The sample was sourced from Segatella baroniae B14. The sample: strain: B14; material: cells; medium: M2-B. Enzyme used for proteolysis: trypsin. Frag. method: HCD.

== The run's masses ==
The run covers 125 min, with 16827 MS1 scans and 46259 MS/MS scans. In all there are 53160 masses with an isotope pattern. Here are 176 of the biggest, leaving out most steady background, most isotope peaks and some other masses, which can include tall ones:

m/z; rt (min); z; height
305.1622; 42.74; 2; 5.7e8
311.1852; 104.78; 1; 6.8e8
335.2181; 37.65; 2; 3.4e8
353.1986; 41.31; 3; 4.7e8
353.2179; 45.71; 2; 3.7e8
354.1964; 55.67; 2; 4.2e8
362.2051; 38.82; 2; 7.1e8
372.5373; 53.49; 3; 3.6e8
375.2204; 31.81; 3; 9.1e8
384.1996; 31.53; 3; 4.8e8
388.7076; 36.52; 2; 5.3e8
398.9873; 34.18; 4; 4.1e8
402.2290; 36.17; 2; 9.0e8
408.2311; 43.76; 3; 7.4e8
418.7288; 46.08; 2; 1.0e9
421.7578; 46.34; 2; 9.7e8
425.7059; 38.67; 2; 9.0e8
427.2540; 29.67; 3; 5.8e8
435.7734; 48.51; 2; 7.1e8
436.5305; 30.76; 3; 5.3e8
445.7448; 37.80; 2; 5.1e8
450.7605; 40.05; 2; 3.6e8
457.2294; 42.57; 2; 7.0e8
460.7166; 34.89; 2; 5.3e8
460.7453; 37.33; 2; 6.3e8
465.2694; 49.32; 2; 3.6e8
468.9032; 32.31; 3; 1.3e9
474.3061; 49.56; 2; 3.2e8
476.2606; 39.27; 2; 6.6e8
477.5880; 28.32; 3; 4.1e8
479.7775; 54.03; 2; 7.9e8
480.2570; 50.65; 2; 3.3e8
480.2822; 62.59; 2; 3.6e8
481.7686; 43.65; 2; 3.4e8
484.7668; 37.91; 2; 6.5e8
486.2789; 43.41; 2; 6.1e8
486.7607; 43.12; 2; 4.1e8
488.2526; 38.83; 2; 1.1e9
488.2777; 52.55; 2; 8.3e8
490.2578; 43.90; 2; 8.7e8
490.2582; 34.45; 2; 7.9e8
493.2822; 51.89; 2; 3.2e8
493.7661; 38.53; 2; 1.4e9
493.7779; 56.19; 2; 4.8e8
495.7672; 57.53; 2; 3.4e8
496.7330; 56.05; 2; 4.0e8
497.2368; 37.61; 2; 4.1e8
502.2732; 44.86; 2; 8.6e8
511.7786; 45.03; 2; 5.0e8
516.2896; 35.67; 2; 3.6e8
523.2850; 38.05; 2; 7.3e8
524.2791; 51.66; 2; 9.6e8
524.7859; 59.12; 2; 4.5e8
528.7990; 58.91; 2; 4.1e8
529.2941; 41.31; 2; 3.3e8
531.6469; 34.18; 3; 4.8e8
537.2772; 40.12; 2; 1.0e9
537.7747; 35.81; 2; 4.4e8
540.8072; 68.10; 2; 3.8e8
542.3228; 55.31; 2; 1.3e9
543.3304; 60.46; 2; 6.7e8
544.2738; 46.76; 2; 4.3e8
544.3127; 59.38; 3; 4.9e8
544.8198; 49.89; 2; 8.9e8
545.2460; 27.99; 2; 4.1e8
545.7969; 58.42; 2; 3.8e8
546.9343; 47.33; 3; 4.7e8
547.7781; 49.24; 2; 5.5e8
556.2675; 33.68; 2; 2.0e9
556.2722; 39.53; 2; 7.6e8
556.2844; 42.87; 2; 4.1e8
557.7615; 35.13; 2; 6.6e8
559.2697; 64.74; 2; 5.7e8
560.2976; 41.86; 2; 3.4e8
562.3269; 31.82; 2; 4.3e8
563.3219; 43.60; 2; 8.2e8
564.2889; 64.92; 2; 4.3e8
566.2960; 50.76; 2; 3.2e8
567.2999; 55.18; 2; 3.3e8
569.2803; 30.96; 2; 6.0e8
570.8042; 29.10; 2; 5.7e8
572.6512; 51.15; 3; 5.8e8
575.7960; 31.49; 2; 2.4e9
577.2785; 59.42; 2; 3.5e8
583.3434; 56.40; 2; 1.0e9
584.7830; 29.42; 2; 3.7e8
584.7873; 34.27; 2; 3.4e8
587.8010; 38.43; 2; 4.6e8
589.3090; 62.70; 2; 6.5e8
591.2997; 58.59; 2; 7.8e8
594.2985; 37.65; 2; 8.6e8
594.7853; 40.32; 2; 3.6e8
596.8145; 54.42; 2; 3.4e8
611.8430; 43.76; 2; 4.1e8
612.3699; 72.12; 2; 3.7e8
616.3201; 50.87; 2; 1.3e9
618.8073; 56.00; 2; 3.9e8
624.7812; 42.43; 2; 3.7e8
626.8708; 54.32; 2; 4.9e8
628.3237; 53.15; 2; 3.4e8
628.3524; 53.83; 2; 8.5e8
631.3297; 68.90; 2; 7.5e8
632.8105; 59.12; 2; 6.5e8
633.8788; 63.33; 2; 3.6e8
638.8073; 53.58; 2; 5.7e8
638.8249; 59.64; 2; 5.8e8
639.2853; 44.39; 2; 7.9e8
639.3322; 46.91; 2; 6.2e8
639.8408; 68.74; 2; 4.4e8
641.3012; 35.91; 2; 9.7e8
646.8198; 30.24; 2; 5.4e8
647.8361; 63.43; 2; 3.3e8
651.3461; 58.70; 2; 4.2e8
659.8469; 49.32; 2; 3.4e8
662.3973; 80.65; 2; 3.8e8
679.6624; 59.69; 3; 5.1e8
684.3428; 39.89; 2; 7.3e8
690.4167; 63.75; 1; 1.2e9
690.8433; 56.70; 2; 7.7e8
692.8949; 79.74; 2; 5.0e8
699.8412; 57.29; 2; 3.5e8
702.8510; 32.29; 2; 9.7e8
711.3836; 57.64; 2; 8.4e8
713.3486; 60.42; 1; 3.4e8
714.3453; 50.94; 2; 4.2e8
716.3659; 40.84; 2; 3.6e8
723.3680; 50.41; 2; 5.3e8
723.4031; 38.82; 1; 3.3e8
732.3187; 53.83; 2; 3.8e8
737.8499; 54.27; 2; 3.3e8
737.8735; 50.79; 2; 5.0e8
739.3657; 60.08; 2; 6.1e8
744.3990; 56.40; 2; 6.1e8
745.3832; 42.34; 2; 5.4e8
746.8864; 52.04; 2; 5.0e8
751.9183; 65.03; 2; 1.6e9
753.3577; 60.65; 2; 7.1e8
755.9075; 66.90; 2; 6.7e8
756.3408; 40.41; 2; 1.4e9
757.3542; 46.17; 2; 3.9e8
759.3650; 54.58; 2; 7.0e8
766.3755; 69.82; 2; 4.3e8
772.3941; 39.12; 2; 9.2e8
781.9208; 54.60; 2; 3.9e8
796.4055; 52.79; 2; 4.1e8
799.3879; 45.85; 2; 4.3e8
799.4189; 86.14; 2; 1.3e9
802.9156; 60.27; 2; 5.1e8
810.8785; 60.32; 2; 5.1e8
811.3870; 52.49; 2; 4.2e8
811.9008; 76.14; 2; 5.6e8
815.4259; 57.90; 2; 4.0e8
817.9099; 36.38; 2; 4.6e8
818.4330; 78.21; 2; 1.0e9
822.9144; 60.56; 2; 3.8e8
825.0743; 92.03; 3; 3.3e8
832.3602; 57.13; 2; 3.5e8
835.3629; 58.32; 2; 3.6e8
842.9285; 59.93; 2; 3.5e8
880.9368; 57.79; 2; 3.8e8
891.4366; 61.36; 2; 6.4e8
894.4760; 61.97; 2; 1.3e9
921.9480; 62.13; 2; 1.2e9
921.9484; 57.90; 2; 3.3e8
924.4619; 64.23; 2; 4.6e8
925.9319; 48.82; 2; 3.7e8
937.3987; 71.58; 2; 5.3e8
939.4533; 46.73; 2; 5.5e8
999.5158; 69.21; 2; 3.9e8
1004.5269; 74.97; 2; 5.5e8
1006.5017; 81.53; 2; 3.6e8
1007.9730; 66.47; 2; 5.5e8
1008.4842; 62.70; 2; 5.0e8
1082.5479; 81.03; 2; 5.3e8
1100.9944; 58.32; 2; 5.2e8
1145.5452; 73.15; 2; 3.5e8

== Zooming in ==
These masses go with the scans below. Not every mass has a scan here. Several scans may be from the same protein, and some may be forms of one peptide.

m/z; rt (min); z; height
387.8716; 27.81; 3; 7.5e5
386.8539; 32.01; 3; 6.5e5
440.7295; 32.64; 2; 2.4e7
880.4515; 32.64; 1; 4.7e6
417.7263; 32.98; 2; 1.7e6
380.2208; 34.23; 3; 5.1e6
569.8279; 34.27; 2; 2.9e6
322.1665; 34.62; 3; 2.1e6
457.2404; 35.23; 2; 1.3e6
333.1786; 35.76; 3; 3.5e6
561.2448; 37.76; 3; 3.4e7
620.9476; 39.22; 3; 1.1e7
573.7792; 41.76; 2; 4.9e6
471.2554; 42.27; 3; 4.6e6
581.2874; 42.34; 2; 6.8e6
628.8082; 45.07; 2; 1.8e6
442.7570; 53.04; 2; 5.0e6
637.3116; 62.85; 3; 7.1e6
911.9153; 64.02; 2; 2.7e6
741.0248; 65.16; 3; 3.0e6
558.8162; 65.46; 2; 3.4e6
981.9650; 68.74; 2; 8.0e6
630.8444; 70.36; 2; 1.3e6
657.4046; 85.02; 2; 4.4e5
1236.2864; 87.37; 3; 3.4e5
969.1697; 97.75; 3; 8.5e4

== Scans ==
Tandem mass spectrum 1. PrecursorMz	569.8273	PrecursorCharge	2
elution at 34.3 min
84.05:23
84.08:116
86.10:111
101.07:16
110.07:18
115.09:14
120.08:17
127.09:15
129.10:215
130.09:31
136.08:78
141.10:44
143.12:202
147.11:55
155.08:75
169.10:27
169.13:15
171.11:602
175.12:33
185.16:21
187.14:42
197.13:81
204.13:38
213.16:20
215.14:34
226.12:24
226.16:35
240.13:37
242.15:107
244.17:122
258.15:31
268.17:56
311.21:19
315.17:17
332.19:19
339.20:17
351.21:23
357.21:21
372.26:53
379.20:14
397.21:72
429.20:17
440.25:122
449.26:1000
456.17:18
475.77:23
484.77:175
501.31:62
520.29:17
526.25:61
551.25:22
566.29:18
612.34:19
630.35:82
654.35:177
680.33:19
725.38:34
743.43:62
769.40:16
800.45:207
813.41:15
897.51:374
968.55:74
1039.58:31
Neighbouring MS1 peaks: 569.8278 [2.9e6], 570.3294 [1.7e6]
Assignments: {"y(1)": 147.11, "y(2)": 244.17, "y(3)": 372.26, "y(4)": 501.31, "y(5)": 630.35, "y(6)": 743.43, "y(7)": 800.45, "y(8)": 897.51, "y(8)²⁺": 449.26, "y(9)": 968.55, "y(9)²⁺": 484.77, "y(10)": 1039.58, "y(10)²⁺": 520.29, "b(2)": 171.11, "b(3)": 242.15, "b(4)": 339.20, "y(1)-H2O": 129.10, "y(1)-NH3": 130.09, "y(2)-H2O": 226.16, "y(5)-H2O": 612.34, "y(8)-H2O²⁺": 440.25, "y(9)-H2O²⁺": 475.77, "a(2)": 143.12, "a(4)": 311.21, "internal-PG-CO": 127.09, "internal-AP-CO": 141.10, "internal-PG": 155.08, "internal-AP": 169.10, "internal-APG": 226.12, "internal-AAP": 240.13, "internal-EK": 258.15, "internal-PGL": 268.17, "internal-PGLE": 397.21, "internal-GLEE": 429.20, "internal-PGLEE": 526.25, "internal-PGLEEK": 654.35, "E-H2O immonium": 84.05, "K-NH3 immonium": 84.08, "L/I immonium": 86.10}
What it could be:
  VAAPGLEEKPK (99%)
From: Uncharacterized protein (PBR_1899, D8DUZ3, Segatella baroniae)

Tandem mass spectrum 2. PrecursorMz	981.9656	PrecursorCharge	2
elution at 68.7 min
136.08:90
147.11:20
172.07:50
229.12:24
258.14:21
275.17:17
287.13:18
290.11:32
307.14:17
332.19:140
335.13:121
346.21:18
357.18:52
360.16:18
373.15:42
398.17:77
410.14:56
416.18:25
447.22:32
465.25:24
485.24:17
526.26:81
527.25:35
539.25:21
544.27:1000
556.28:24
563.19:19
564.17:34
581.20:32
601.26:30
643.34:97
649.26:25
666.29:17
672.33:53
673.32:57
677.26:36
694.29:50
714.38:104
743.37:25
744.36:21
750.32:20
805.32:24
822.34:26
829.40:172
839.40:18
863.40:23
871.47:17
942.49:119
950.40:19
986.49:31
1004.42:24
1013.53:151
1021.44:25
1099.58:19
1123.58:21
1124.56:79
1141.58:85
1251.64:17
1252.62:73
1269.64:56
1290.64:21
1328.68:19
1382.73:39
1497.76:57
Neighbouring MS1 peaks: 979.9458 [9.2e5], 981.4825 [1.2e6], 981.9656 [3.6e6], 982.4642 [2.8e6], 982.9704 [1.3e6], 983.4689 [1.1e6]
Assignments: {"y(1)": 147.11, "y(2)": 275.17, "y(3)": 332.19, "y(4)": 447.22, "y(5)": 544.27, "y(6)": 643.34, "y(7)": 714.38, "y(8)": 829.40, "y(9)": 942.49, "y(10)": 1013.53, "y(11)": 1141.58, "y(12)": 1269.64, "y(13)": 1382.73, "y(14)": 1497.76, "b(2)": 172.07, "b(3)": 335.13, "b(5)": 581.20, "b(6)": 694.29, "b(7)": 822.34, "b(8)": 950.40, "b(9)": 1021.44, "y(2)-NH3": 258.14, "y(5)-H2O": 526.26, "y(5)-NH3": 527.25, "y(11)-H2O": 1123.58, "y(11)-NH3": 1124.56, "y(12)-H2O": 1251.64, "y(12)-NH3": 1252.62, "b(5)-H2O": 563.19, "b(5)-NH3": 564.17, "b(6)-NH3": 677.26, "b(7)-NH3": 805.32, "b(9)-NH3": 1004.42, "a(3)": 307.14, "a(6)": 666.29, "internal-MDL": 360.16, "internal-PDGQ": 398.17, "internal-YMD": 410.14, "internal-DLQQ": 485.24, "Y immonium": 136.08}
What it could be:
  GNYMDLQQAIDAVPDGQK (99%)
From: Transcriptional regulator, GntR family (PBR_1298, D8DTP7, Segatella baroniae)
Apparently also in the isolation window: LDQFMDLIDKAPNDAQK, 2+, precursor 981.48. Ions: b(2) 229.12, y(3) 346.21, b(3) 357.18, y(6) 672.33, y(7) 743.37, b(6) 750.32, b(7) 863.40, y(8) 871.47, y(9) 986.49, y(10) 1099.58, b(11) 1290.64

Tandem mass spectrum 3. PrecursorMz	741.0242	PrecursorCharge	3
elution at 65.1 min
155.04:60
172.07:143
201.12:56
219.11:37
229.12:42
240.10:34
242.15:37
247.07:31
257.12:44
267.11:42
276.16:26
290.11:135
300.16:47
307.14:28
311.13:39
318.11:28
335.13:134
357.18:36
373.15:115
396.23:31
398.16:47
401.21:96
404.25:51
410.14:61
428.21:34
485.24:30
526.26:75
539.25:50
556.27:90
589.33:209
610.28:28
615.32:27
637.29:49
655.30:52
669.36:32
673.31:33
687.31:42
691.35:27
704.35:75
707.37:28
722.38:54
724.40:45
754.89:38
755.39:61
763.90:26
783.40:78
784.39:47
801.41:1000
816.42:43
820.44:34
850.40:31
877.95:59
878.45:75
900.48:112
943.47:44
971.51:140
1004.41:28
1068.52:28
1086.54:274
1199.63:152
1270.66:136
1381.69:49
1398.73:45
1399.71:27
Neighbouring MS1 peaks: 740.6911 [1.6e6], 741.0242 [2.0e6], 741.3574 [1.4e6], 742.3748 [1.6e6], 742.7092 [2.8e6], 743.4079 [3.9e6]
Assignments: {"y(2)": 276.16, "y(3)": 404.25, "y(5)": 589.33, "y(6)": 704.35, "y(7)": 801.41, "y(7)²⁺": 401.21, "y(8)": 900.48, "y(9)": 971.51, "y(10)": 1086.54, "y(11)": 1199.63, "y(12)": 1270.66, "y(13)": 1398.73, "y(14)²⁺": 763.90, "y(15)²⁺": 820.44, "y(16)²⁺": 877.95, "y(17)²⁺": 943.47, "b(2)": 172.07, "b(3)": 335.13, "y(7)-H2O": 783.40, "y(7)-NH3": 784.39, "y(10)-H2O": 1068.52, "y(13)-NH3": 1381.69, "y(13)-NH3²⁺": 691.35, "y(14)-H2O²⁺": 754.89, "y(14)-NH3²⁺": 755.39, "b(2)-NH3": 155.04, "b(3)-NH3": 318.11, "b(9)-NH3": 1004.41, "a(3)": 307.14, "internal-DL-CO": 201.12, "internal-DL": 229.12, "internal-LQ": 242.15, "internal-MD": 247.07, "internal-QQ": 257.12, "internal-AID": 300.16, "internal-DLQ": 357.18, "internal-PDGQ": 398.16, "internal-YMD": 410.14, "internal-QAID": 428.21, "internal-DLQQ": 485.24, "internal-PDGQK": 526.26, "internal-PDGQKE": 655.30, "y(16)²⁺ iso1": 878.45}
What it could be:
  GNYMDLQQAIDAVPDGQKEK with an M+1 precursor (99%)
From: Transcriptional regulator, GntR family (PBR_1298, D8DTP7, Segatella baroniae)

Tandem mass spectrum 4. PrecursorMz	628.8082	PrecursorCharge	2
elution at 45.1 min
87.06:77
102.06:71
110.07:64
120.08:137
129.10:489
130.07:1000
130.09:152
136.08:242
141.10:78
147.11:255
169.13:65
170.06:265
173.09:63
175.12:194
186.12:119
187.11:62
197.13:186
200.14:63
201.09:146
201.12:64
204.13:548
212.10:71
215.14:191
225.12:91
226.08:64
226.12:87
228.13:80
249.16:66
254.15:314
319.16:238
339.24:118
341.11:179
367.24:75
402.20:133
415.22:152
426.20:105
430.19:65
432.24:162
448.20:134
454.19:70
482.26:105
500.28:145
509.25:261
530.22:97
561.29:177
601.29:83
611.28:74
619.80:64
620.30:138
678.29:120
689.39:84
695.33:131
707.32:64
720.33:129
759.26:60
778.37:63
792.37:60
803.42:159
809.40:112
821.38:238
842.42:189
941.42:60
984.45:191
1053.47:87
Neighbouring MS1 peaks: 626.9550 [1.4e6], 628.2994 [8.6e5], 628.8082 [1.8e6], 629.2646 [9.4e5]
Assignments: none
What it could be: unidentified

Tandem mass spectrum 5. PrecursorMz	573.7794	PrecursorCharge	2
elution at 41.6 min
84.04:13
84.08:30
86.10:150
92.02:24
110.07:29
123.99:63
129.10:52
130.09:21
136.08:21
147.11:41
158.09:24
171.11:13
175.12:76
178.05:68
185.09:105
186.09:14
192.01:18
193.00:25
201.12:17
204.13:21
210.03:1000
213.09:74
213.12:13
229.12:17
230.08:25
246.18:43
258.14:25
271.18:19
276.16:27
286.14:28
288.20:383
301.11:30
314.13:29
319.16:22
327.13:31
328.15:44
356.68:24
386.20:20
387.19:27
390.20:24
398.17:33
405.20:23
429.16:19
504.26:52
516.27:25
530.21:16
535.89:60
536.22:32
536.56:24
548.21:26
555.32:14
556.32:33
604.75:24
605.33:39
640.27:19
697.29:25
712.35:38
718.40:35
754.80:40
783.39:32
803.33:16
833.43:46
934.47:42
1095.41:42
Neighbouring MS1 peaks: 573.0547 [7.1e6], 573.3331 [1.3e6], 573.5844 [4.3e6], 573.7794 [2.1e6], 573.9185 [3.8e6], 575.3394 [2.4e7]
Assignments: {"y(1)": 147.11, "y(2)": 276.16, "y(3)": 405.20, "y(6)": 718.40, "y(7)": 833.43, "y(8)": 934.47, "y(9)²⁺": 516.27, "b(2)": 213.09, "b(3)": 314.13, "b(4)": 429.16, "y(1)-H2O": 129.10, "y(1)-NH3": 130.09, "y(2)-H2O": 258.14, "y(3)-H2O": 387.19, "a(2)": 185.09, "a(3)": 286.14, "E-H2O immonium": 84.04, "K-NH3 immonium": 84.08, "L/I immonium": 86.10}
What it could be:
  DPTDLTVEEK (99%)
From: Uncharacterized protein (PBR_1899, D8DUZ3, Segatella baroniae)

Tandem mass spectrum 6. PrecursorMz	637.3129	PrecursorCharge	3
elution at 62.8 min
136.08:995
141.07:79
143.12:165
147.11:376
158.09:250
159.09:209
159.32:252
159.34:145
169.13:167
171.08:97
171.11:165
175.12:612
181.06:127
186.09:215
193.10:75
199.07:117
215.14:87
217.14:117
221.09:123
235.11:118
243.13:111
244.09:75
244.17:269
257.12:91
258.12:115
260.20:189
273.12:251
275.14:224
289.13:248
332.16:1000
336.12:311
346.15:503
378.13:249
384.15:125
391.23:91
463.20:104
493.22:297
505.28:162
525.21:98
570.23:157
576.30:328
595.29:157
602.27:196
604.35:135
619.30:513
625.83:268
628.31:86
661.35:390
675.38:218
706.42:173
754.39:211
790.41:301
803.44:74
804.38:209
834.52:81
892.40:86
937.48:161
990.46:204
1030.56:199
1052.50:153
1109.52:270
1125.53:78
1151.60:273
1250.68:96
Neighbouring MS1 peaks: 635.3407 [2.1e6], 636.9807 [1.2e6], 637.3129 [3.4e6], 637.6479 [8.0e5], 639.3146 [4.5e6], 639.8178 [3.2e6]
Assignments: none
What it could be: no peptide assigned

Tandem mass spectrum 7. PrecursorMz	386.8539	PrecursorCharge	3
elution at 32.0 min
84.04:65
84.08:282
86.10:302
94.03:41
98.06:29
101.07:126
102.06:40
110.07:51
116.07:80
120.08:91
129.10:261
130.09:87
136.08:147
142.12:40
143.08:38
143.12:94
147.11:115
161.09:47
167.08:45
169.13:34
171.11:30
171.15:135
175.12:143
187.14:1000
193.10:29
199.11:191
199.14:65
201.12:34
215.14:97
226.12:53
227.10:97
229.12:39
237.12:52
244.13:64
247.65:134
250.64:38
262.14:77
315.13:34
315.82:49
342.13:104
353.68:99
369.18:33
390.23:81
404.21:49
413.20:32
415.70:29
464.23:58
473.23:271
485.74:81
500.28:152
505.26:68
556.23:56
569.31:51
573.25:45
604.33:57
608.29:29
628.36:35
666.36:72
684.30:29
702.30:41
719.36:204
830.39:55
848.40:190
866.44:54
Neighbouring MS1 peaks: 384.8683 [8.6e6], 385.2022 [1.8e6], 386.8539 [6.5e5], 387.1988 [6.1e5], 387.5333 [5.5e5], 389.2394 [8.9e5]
Assignments: {"y(1)": 175.12, "y(3)²⁺": 247.65, "y(5)²⁺": 353.68, "y(6)²⁺": 404.21, "y(7)²⁺": 485.74, "a(2)": 161.09, "Y immonium": 136.08}
What it could be:
  STYTPDYRR (90%)
From: Uncharacterized protein (PBR_1724, D8DW04, Segatella baroniae)

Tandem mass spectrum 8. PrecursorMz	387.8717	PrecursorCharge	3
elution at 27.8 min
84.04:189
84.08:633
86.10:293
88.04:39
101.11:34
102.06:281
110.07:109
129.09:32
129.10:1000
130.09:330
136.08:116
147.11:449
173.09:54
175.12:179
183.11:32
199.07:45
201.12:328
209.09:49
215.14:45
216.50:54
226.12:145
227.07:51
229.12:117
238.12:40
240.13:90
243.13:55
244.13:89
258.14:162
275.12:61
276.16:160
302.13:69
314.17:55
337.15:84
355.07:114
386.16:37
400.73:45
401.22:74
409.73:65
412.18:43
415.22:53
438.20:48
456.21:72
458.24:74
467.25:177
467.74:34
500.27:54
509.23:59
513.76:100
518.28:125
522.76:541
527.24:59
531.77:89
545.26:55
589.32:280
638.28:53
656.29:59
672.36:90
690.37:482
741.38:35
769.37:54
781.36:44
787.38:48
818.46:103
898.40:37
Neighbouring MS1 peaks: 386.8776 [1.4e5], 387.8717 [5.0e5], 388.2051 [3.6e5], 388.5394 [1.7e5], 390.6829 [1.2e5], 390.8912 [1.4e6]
Assignments: {"y(1)": 147.11, "y(2)": 276.16, "y(4)": 518.28, "y(5)": 589.32, "y(6)": 690.37, "y(7)": 818.46, "y(7)²⁺": 409.73, "y(8)²⁺": 467.25, "y(9)²⁺": 531.77, "b(2)": 229.12, "y(1)-H2O": 129.10, "y(1)-NH3": 130.09, "y(2)-H2O": 258.14, "y(4)-H2O": 500.27, "y(6)-H2O": 672.36, "y(7)-H2O²⁺": 400.73, "y(7)-NH3²⁺": 401.22, "y(8)-H2O²⁺": 458.24, "y(9)-H2O²⁺": 522.76, "a(2)": 201.12, "internal-TA": 173.09, "internal-EL-CO": 215.14, "internal-EL": 243.13, "internal-DK": 244.13, "internal-TAE": 302.13, "internal-AEL": 314.17, "internal-TAEL": 415.22, "E-H2O immonium": 84.04, "K-NH3 immonium": 84.08, "L/I immonium": 86.10, "D immonium": 88.04, "K immonium": 101.11, "E immonium": 102.06}
What it could be:
  VEDKTAELEK (99%)
From: Uncharacterized protein (PBR_1899, D8DUZ3, Segatella baroniae)

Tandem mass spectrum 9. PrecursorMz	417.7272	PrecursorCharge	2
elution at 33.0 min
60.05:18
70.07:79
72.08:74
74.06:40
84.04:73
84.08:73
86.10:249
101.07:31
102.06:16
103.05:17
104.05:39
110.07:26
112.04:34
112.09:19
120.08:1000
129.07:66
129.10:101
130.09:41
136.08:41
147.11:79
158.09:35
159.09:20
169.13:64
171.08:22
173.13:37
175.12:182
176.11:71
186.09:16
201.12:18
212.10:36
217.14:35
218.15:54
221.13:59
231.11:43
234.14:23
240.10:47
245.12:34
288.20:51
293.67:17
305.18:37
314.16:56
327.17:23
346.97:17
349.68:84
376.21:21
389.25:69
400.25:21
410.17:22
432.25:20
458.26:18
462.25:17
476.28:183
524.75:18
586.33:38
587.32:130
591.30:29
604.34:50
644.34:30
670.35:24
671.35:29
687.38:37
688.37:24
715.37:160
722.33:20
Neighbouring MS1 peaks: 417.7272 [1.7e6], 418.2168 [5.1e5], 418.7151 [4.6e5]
Assignments: none
What it could be: no peptide assigned

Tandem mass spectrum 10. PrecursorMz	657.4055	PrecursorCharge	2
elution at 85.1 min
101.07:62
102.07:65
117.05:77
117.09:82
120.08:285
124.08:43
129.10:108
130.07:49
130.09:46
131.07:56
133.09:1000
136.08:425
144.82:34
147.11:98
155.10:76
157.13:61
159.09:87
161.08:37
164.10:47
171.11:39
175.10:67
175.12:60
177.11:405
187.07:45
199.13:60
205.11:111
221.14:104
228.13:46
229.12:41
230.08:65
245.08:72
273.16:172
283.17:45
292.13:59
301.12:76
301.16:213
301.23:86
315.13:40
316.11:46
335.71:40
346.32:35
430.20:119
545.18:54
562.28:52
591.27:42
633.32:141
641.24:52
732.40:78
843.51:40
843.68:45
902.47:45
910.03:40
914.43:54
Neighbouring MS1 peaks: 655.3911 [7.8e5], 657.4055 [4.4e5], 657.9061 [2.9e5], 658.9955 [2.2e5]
Assignments: none
What it could be: no reliable match

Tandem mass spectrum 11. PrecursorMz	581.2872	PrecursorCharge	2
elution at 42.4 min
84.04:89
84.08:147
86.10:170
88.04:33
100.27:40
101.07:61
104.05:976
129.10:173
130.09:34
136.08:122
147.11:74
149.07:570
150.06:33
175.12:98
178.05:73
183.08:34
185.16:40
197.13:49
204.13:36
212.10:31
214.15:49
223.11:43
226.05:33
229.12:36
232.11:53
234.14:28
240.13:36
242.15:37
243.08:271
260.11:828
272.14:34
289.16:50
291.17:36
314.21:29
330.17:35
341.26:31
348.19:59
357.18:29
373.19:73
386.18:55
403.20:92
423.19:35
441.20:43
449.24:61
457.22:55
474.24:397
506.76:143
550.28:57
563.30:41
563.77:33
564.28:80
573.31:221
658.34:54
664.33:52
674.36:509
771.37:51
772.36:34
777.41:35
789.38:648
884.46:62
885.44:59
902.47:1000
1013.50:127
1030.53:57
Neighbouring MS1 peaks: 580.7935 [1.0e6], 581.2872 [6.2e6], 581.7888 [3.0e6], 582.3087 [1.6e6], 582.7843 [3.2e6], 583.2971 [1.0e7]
Assignments: {"y(1)": 175.12, "y(2)": 289.16, "y(3)": 403.20, "y(4)": 474.24, "y(5)": 573.31, "y(6)": 674.36, "y(7)": 789.38, "y(8)": 902.47, "y(9)": 1030.53, "b(2)": 260.11, "b(3)": 373.19, "y(2)-NH3": 272.14, "y(3)-NH3": 386.18, "y(4)-NH3": 457.22, "y(7)-H2O": 771.37, "y(7)-NH3": 772.36, "y(8)-H2O": 884.46, "y(8)-NH3": 885.44, "y(9)-NH3": 1013.50, "y(9)-H2O²⁺": 506.76, "b(2)-NH3": 243.08, "a(2)": 232.11, "internal-QL-CO": 214.15, "internal-LD": 229.12, "internal-QL": 242.15, "internal-LDT": 330.17, "internal-QLD": 357.18, "Q-NH3 immonium": 84.04, "L/I immonium": 86.10, "D immonium": 88.04, "Q immonium": 101.07, "M immonium": 104.05}
What it could be:
  MQLDTVANNR (99%)
From: Uncharacterized protein (PBR_1899, D8DUZ3, Segatella baroniae)

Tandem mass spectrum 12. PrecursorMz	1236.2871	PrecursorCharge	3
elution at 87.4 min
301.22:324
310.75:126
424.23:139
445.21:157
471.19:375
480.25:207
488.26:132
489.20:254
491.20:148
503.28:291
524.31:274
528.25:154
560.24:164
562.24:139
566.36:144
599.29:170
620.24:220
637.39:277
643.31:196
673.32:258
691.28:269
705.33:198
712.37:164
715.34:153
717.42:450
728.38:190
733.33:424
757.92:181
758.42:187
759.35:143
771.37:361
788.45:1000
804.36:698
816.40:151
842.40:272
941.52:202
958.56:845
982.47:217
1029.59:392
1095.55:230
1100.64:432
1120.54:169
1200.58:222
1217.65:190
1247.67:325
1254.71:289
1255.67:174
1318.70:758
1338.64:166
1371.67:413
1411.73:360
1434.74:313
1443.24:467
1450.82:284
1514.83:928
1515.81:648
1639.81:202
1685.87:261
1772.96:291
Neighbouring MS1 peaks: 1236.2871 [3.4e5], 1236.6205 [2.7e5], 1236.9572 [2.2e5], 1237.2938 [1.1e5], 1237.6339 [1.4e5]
Assignments: none
What it could be: unknown

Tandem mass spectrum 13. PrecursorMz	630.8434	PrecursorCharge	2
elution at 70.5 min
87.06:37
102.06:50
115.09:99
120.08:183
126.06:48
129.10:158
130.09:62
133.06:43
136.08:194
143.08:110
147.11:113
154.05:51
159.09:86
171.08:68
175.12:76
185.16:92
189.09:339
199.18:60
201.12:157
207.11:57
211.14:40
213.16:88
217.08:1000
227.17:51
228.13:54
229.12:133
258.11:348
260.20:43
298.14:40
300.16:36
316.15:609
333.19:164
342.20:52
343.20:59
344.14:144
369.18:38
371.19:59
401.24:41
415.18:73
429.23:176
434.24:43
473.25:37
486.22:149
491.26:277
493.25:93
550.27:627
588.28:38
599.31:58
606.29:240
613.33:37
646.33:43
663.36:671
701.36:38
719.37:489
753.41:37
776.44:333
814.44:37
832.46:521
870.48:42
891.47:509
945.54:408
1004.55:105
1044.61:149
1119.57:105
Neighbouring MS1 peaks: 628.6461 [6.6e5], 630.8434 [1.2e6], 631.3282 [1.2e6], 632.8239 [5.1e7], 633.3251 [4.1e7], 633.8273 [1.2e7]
Assignments: {"y(1)": 147.11, "y(2)": 333.19, "y(3)": 434.24, "y(4)": 491.26, "y(5)": 606.29, "y(6)": 719.37, "y(7)": 832.46, "y(8)": 945.54, "y(9)": 1044.61, "b(2)": 217.08, "b(3)": 316.15, "b(4)": 429.23, "y(1)-H2O": 129.10, "y(1)-NH3": 130.09, "y(4)-H2O": 473.25, "y(5)-H2O": 588.28, "y(6)-H2O": 701.36, "y(7)-H2O": 814.44, "b(3)-H2O": 298.14, "a(2)": 189.09, "a(4)": 401.24, "internal-VL-CO": 185.16, "internal-LI-CO": 199.18, "internal-EV-CO": 201.12, "internal-VL": 213.16, "internal-LI": 227.17, "internal-EV": 229.12, "internal-EVL": 342.20, "E immonium": 102.06, "W immonium": 159.09}
What it could be:
  SEVLILDGTWK (99%)
From: Transcriptional regulator, GntR family (PBR_1298, D8DTP7, Segatella baroniae)
Apparently also in the isolation window: AADLDILGGNFR, 2+, precursor 631.33. Ions: b(2) 143.08, y(1) 175.12, b(3) 258.11, b(4) 371.19, b(5) 486.22, y(4) 493.25, y(5) 550.27, y(6) 663.36, y(7) 776.44, y(8) 891.47, y(9) 1004.55, y(10) 1119.57

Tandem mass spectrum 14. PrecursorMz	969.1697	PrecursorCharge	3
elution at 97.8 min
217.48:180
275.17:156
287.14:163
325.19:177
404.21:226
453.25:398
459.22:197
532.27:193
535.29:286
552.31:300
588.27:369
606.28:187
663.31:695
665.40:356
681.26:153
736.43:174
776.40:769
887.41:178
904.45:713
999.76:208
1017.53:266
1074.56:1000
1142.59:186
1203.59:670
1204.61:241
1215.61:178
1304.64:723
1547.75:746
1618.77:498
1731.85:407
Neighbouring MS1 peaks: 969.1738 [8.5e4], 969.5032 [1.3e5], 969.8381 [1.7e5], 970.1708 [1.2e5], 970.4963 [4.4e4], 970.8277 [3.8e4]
Assignments: none
What it could be: not identified

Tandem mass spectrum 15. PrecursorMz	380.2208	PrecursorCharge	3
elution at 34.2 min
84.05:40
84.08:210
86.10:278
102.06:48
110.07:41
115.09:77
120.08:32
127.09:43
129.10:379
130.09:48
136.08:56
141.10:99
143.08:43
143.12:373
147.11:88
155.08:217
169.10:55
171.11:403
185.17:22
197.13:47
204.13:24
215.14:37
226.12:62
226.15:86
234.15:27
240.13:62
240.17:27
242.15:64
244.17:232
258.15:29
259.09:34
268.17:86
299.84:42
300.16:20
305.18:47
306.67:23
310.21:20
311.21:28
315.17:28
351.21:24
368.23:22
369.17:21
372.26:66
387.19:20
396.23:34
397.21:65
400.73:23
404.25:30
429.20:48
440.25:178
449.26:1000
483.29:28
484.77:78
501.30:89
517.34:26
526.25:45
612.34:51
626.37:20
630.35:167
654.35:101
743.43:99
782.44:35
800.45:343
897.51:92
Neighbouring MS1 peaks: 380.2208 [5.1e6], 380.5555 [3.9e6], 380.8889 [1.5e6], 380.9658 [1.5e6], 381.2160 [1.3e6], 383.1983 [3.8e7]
Same neutral mass as scan 1, in a different charge state and at about the same time. Recurring here: that scan's y(3), y(4), y(5), y(6), y(7), y(8), y(8)²⁺ and y(9)²⁺.
Assignments: {"y(1)": 147.11, "y(2)": 244.17, "y(3)": 372.26, "y(4)": 501.30, "y(5)": 630.35, "y(6)": 743.43, "y(7)": 800.45, "y(7)²⁺": 400.73, "y(8)": 897.51, "y(8)²⁺": 449.26, "y(8)³⁺": 299.84, "y(9)²⁺": 484.77, "b(2)": 171.11, "b(3)": 242.15, "b(5)": 396.23, "y(1)-H2O": 129.10, "y(1)-NH3": 130.09, "y(2)-H2O": 226.15, "y(4)-H2O": 483.29, "y(5)-H2O": 612.34, "y(5)-H2O²⁺": 306.67, "y(7)-H2O": 782.44, "y(8)-H2O²⁺": 440.25, "a(2)": 143.12, "a(5)": 368.23, "internal-AA-CO": 115.09, "internal-PG-CO": 127.09, "internal-AP-CO": 141.10, "internal-AA": 143.08, "internal-PG": 155.08, "internal-AP": 169.10, "internal-APG": 226.12, "internal-AAP": 240.13, "internal-EK": 258.15, "internal-EE": 259.09, "internal-PGL": 268.17, "internal-GLE": 300.16, "internal-EEK": 387.19, "internal-PGLE": 397.21, "internal-GLEE": 429.20, "internal-PGLEE": 526.25, "internal-PGLEEK": 654.35, "E-H2O immonium": 84.05, "K-NH3 immonium": 84.08, "L/I immonium": 86.10, "E immonium": 102.06}
What it could be:
  VAAPGLEEKPK (99%)
From: Uncharacterized protein (PBR_1899, D8DUZ3, Segatella baroniae)

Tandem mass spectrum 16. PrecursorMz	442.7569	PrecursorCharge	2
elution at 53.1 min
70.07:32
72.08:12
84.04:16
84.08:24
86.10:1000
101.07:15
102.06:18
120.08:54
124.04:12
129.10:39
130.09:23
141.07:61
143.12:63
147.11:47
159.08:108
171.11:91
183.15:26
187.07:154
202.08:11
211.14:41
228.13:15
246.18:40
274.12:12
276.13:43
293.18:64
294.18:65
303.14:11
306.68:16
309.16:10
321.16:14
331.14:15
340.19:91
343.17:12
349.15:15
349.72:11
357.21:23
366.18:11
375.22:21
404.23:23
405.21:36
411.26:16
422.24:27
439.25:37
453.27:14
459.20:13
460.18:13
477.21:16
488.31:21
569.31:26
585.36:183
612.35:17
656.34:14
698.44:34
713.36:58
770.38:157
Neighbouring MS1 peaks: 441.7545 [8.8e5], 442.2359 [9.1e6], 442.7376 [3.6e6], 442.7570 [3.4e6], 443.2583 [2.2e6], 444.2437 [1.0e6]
Assignments: {"y(1)": 147.11, "y(2)": 246.18, "y(3)": 375.22, "y(4)": 488.31, "y(5)": 585.36, "y(5)²⁺": 293.18, "y(6)": 698.44, "y(6)²⁺": 349.72, "b(2)": 187.07, "y(1)-H2O": 129.10, "y(1)-NH3": 130.09, "y(3)-H2O": 357.21, "a(2)": 159.08, "internal-LP-CO": 183.15, "internal-LP": 211.14, "internal-ELP": 340.19, "internal-PLEV": 439.25, "internal-ELPL": 453.27, "P immonium": 70.07, "V immonium": 72.08, "E-H2O immonium": 84.04, "K-NH3 immonium": 84.08, "L/I immonium": 86.10, "E immonium": 102.06}
What it could be:
  GELPLEVK (99%)
From: Uncharacterized protein (PBR_1899, D8DUZ3, Segatella baroniae)
Apparently also in the isolation window: LGGSFQFK, 2+, precursor 442.24. Ions: b(2) 171.11, b(3) 228.13, y(2) 294.18, y(3) 422.24, y(4) 569.31, y(5) 656.34, y(6) 713.36, y(7) 770.38

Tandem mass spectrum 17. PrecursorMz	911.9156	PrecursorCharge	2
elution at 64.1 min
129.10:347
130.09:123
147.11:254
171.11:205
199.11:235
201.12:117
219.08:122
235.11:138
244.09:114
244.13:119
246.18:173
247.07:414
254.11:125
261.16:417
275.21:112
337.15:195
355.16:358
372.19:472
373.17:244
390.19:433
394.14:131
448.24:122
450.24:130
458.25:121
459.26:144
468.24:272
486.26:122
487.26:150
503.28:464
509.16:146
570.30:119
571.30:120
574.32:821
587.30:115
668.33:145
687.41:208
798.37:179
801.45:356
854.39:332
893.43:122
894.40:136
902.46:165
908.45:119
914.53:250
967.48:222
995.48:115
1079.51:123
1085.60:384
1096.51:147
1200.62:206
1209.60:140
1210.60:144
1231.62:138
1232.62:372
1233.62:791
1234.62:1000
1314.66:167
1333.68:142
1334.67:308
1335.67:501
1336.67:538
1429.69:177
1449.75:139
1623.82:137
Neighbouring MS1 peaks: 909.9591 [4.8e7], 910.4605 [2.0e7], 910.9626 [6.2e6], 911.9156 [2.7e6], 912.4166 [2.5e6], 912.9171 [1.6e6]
Assignments: {"y(1)": 147.11, "y(2)": 261.16, "y(3)": 390.19, "y(4)": 503.28, "y(5)": 574.32, "y(7)": 801.45, "y(8)": 914.53, "y(10)": 1085.60, "y(11)": 1200.62, "y(12)": 1314.66, "y(13)": 1429.69, "b(2)": 247.07, "b(3)": 394.14, "b(4)": 509.16, "y(1)-H2O": 129.10, "y(1)-NH3": 130.09, "y(2)-NH3": 244.13, "y(3)-H2O": 372.19, "y(3)-NH3": 373.17, "y(4)-NH3": 486.26, "a(2)": 219.08}
What it could be:
  MDFDNDGNLNIAIENK (75%)
  another sequence or form (25%)

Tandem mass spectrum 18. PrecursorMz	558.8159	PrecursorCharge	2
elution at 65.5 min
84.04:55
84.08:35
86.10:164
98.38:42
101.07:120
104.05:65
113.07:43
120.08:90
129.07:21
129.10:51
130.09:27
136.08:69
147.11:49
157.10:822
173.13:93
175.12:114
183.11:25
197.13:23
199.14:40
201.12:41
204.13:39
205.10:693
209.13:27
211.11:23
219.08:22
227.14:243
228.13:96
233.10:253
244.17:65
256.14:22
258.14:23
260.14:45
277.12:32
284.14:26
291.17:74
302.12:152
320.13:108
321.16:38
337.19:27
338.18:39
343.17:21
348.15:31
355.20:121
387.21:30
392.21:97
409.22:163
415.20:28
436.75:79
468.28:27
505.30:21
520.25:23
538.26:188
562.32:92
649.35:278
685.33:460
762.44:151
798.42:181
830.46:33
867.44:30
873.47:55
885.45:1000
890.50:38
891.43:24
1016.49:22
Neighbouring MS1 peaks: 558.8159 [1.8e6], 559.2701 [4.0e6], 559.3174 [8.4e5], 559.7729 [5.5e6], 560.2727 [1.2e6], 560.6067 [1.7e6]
Assignments: none
What it could be: no reliable match
Seems to contain ions of: TMSLFEAYR, 2+, precursor 559.27. Ions: y(1) 175.12, b(2) 233.10, b(3) 320.13, y(2) 338.18, y(3) 409.22, y(4) 538.26, y(5) 685.33, y(6) 798.42, y(7) 885.45, y(8) 1016.49

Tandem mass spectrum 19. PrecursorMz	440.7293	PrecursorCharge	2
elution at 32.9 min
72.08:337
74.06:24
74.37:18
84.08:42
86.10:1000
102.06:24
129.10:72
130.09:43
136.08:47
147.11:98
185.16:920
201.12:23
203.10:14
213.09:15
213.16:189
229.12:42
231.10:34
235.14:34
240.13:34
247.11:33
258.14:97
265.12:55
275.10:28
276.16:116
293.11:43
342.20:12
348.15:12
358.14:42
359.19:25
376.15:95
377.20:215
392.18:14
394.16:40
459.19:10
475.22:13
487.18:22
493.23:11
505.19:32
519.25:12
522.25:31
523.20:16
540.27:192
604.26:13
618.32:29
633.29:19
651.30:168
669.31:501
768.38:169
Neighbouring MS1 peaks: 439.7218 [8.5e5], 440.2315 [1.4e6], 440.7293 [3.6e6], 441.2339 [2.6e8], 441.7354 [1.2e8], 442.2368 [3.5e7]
Assignments: {"y(5)": 519.25, "y(6)": 618.32, "y(7)²⁺": 359.19, "a(2)": 235.14, "V immonium": 72.08, "E immonium": 102.06, "Y immonium": 136.08}
What it could be:
  YVVSAEGR (90%)
From: Transcriptional regulator, GntR family (PBR_1298, D8DTP7, Segatella baroniae)
Apparently also in the isolation window: LVEYTEK, 2+, precursor 441.23. Ions: y(1) 147.11, b(2) 213.16, y(2) 276.16, b(3) 342.20, y(3) 377.20, y(4) 540.27, y(5) 669.31, y(6) 768.38

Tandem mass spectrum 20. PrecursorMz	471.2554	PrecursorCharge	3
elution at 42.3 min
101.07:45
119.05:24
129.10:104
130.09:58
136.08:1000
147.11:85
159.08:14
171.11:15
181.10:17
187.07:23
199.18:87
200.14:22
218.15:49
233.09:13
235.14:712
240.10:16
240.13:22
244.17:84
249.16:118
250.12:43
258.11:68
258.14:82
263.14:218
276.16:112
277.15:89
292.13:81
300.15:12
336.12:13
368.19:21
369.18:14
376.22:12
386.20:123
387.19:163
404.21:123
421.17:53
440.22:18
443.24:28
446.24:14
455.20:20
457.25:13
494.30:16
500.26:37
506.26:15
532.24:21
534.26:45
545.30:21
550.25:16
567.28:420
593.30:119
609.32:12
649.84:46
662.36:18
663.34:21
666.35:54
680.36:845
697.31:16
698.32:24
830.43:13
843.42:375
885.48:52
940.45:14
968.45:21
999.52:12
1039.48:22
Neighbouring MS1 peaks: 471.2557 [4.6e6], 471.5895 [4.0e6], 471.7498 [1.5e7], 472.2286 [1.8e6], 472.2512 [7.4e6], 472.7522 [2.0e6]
Assignments: {"y(1)": 147.11, "y(2)": 218.15, "y(8)": 885.48, "y(8)²⁺": 443.24, "y(9)": 999.52, "y(9)²⁺": 500.26, "y(11)²⁺": 593.30, "y(12)²⁺": 649.84, "y(1)-H2O": 129.10, "y(1)-NH3": 130.09, "y(2)-H2O": 200.14, "y(7)-NH3²⁺": 386.20, "a(2)": 199.18}
What it could be:
  LLGENPDREGLAK (90%)
From: GTP cyclohydrolase 1 (folE, D8DVS8, Segatella baroniae)
Apparently also in the isolation window: VYLYQEK, 2+, precursor 471.75. Ions: b(2) 263.14, y(2) 276.16, b(3) 376.22, y(3) 404.21, y(4) 567.28, y(5) 680.36, y(6) 843.42

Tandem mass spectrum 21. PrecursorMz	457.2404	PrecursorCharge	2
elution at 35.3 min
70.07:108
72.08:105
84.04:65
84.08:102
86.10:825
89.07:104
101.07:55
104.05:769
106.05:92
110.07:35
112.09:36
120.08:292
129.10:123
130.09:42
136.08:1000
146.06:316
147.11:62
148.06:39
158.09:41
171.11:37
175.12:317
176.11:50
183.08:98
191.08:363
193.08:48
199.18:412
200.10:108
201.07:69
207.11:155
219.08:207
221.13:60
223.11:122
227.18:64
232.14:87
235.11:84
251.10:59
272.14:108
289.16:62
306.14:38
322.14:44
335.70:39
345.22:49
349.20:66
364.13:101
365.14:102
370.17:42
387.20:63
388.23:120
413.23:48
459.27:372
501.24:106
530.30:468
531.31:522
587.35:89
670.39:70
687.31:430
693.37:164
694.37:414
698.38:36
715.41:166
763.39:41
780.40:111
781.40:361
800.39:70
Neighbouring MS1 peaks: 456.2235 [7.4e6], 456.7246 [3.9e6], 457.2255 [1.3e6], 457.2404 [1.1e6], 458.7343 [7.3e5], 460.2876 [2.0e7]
Assignments: {"y(1)": 175.12, "y(3)": 387.20, "y(4)": 501.24, "y(6)": 687.31, "y(7)": 800.39, "b(2)": 227.18, "b(4)": 413.23, "y(1)-NH3": 158.09, "y(2)-H2O": 272.14, "y(3)-NH3": 370.17, "a(2)": 199.18, "P immonium": 70.07, "E-H2O immonium": 84.04, "L/I immonium": 86.10, "R-NH3 immonium": 112.09}
What it could be:
  LLGENPDR (98%)
From: GTP cyclohydrolase 1 (folE, D8DVS8, Segatella baroniae)

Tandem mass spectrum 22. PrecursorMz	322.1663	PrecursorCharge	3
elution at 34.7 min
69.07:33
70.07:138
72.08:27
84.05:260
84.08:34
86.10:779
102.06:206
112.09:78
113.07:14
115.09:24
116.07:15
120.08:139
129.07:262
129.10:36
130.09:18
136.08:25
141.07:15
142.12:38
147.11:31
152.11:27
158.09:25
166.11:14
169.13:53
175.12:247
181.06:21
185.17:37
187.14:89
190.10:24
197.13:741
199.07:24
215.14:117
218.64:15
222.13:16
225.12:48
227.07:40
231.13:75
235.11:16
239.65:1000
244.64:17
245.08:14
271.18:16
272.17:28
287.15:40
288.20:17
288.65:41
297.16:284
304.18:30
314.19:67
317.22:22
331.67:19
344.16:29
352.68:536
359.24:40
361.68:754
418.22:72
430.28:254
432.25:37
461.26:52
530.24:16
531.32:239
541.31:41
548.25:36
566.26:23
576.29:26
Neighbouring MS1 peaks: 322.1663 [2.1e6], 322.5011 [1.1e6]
Assignments: {"y(1)": 175.12, "y(2)²⁺": 166.11, "y(3)²⁺": 239.65, "y(4)²⁺": 297.16, "y(5)²⁺": 361.68, "y(6)²⁺": 418.22, "y(1)-NH3": 158.09, "y(2)-NH3": 314.19, "y(3)-NH3": 461.26, "y(3)-NH3²⁺": 231.13, "y(4)-NH3": 576.29, "y(4)-NH3²⁺": 288.65, "y(5)-H2O²⁺": 352.68, "b(2)-H2O": 225.12, "a(1)": 102.06, "a(2)": 215.14, "internal-ED-H2O": 227.07, "internal-ED": 245.08, "internal-FR": 304.18, "internal-EDFR": 548.25, "E-H2O immonium": 84.05, "L/I immonium": 86.10, "R-NH3 immonium": 112.09, "F immonium": 120.08}
What it could be:
  EIEDFRR (99%)
From: Uncharacterized protein (PBR_1899, D8DUZ3, Segatella baroniae)

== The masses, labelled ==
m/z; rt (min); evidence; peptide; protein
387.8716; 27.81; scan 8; VEDKTAELEK; Uncharacterized protein (D8DUZ3)
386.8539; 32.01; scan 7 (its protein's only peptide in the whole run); STYTPDYRR; Uncharacterized protein (D8DW04) (rests on one peptide)
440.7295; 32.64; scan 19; YVVSAEGR; Transcriptional regulator, GntR family (D8DTP7)
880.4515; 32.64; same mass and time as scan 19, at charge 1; YVVSAEGR; Transcriptional regulator, GntR family (D8DTP7)
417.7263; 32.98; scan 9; unknown; -
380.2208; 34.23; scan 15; VAAPGLEEKPK; Uncharacterized protein (D8DUZ3)
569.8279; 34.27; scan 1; VAAPGLEEKPK; Uncharacterized protein (D8DUZ3)
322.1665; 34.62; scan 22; EIEDFRR; Uncharacterized protein (D8DUZ3)
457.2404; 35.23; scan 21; LLGENPDR; folE
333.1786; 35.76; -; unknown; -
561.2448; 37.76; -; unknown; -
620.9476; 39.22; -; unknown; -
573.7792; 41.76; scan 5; DPTDLTVEEK; Uncharacterized protein (D8DUZ3)
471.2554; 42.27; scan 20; LLGENPDREGLAK; folE
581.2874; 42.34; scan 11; MQLDTVANNR; Uncharacterized protein (D8DUZ3)
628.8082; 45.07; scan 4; unknown; -
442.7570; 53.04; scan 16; GELPLEVK; Uncharacterized protein (D8DUZ3)
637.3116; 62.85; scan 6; unknown; -
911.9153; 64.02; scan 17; MDFDNDGNLNIAIENK (uncertain); -
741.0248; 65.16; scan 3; GNYMDLQQAIDAVPDGQKEK with an M+1 precursor; Transcriptional regulator, GntR family (D8DTP7)
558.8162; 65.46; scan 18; unknown; -
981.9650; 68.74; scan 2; GNYMDLQQAIDAVPDGQK; Transcriptional regulator, GntR family (D8DTP7)
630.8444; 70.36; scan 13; SEVLILDGTWK; Transcriptional regulator, GntR family (D8DTP7)
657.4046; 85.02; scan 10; unknown; -
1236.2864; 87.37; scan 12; unknown; -
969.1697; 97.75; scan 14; unknown; -

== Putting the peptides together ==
- Scans 1, 5, 8, 11, 15, 16 and 22: 6 peptides of Uncharacterized protein (PBR_1899, D8DUZ3, Segatella baroniae). These scans cover residues 5-14, 36-43, 62-68, 89-98, 128-137 and 251-261 of its 277 residues.
- Scans 2, 3, 13 and 19: 4 peptides of Transcriptional regulator, GntR family (PBR_1298, D8DTP7, Segatella baroniae). These scans cover residues 273-311 of its 333 residues.
- Scans 20 and 21: 2 peptides of GTP cyclohydrolase 1 (folE, D8DVS8, Segatella baroniae). These scans cover residues 24-36 of its 198 residues.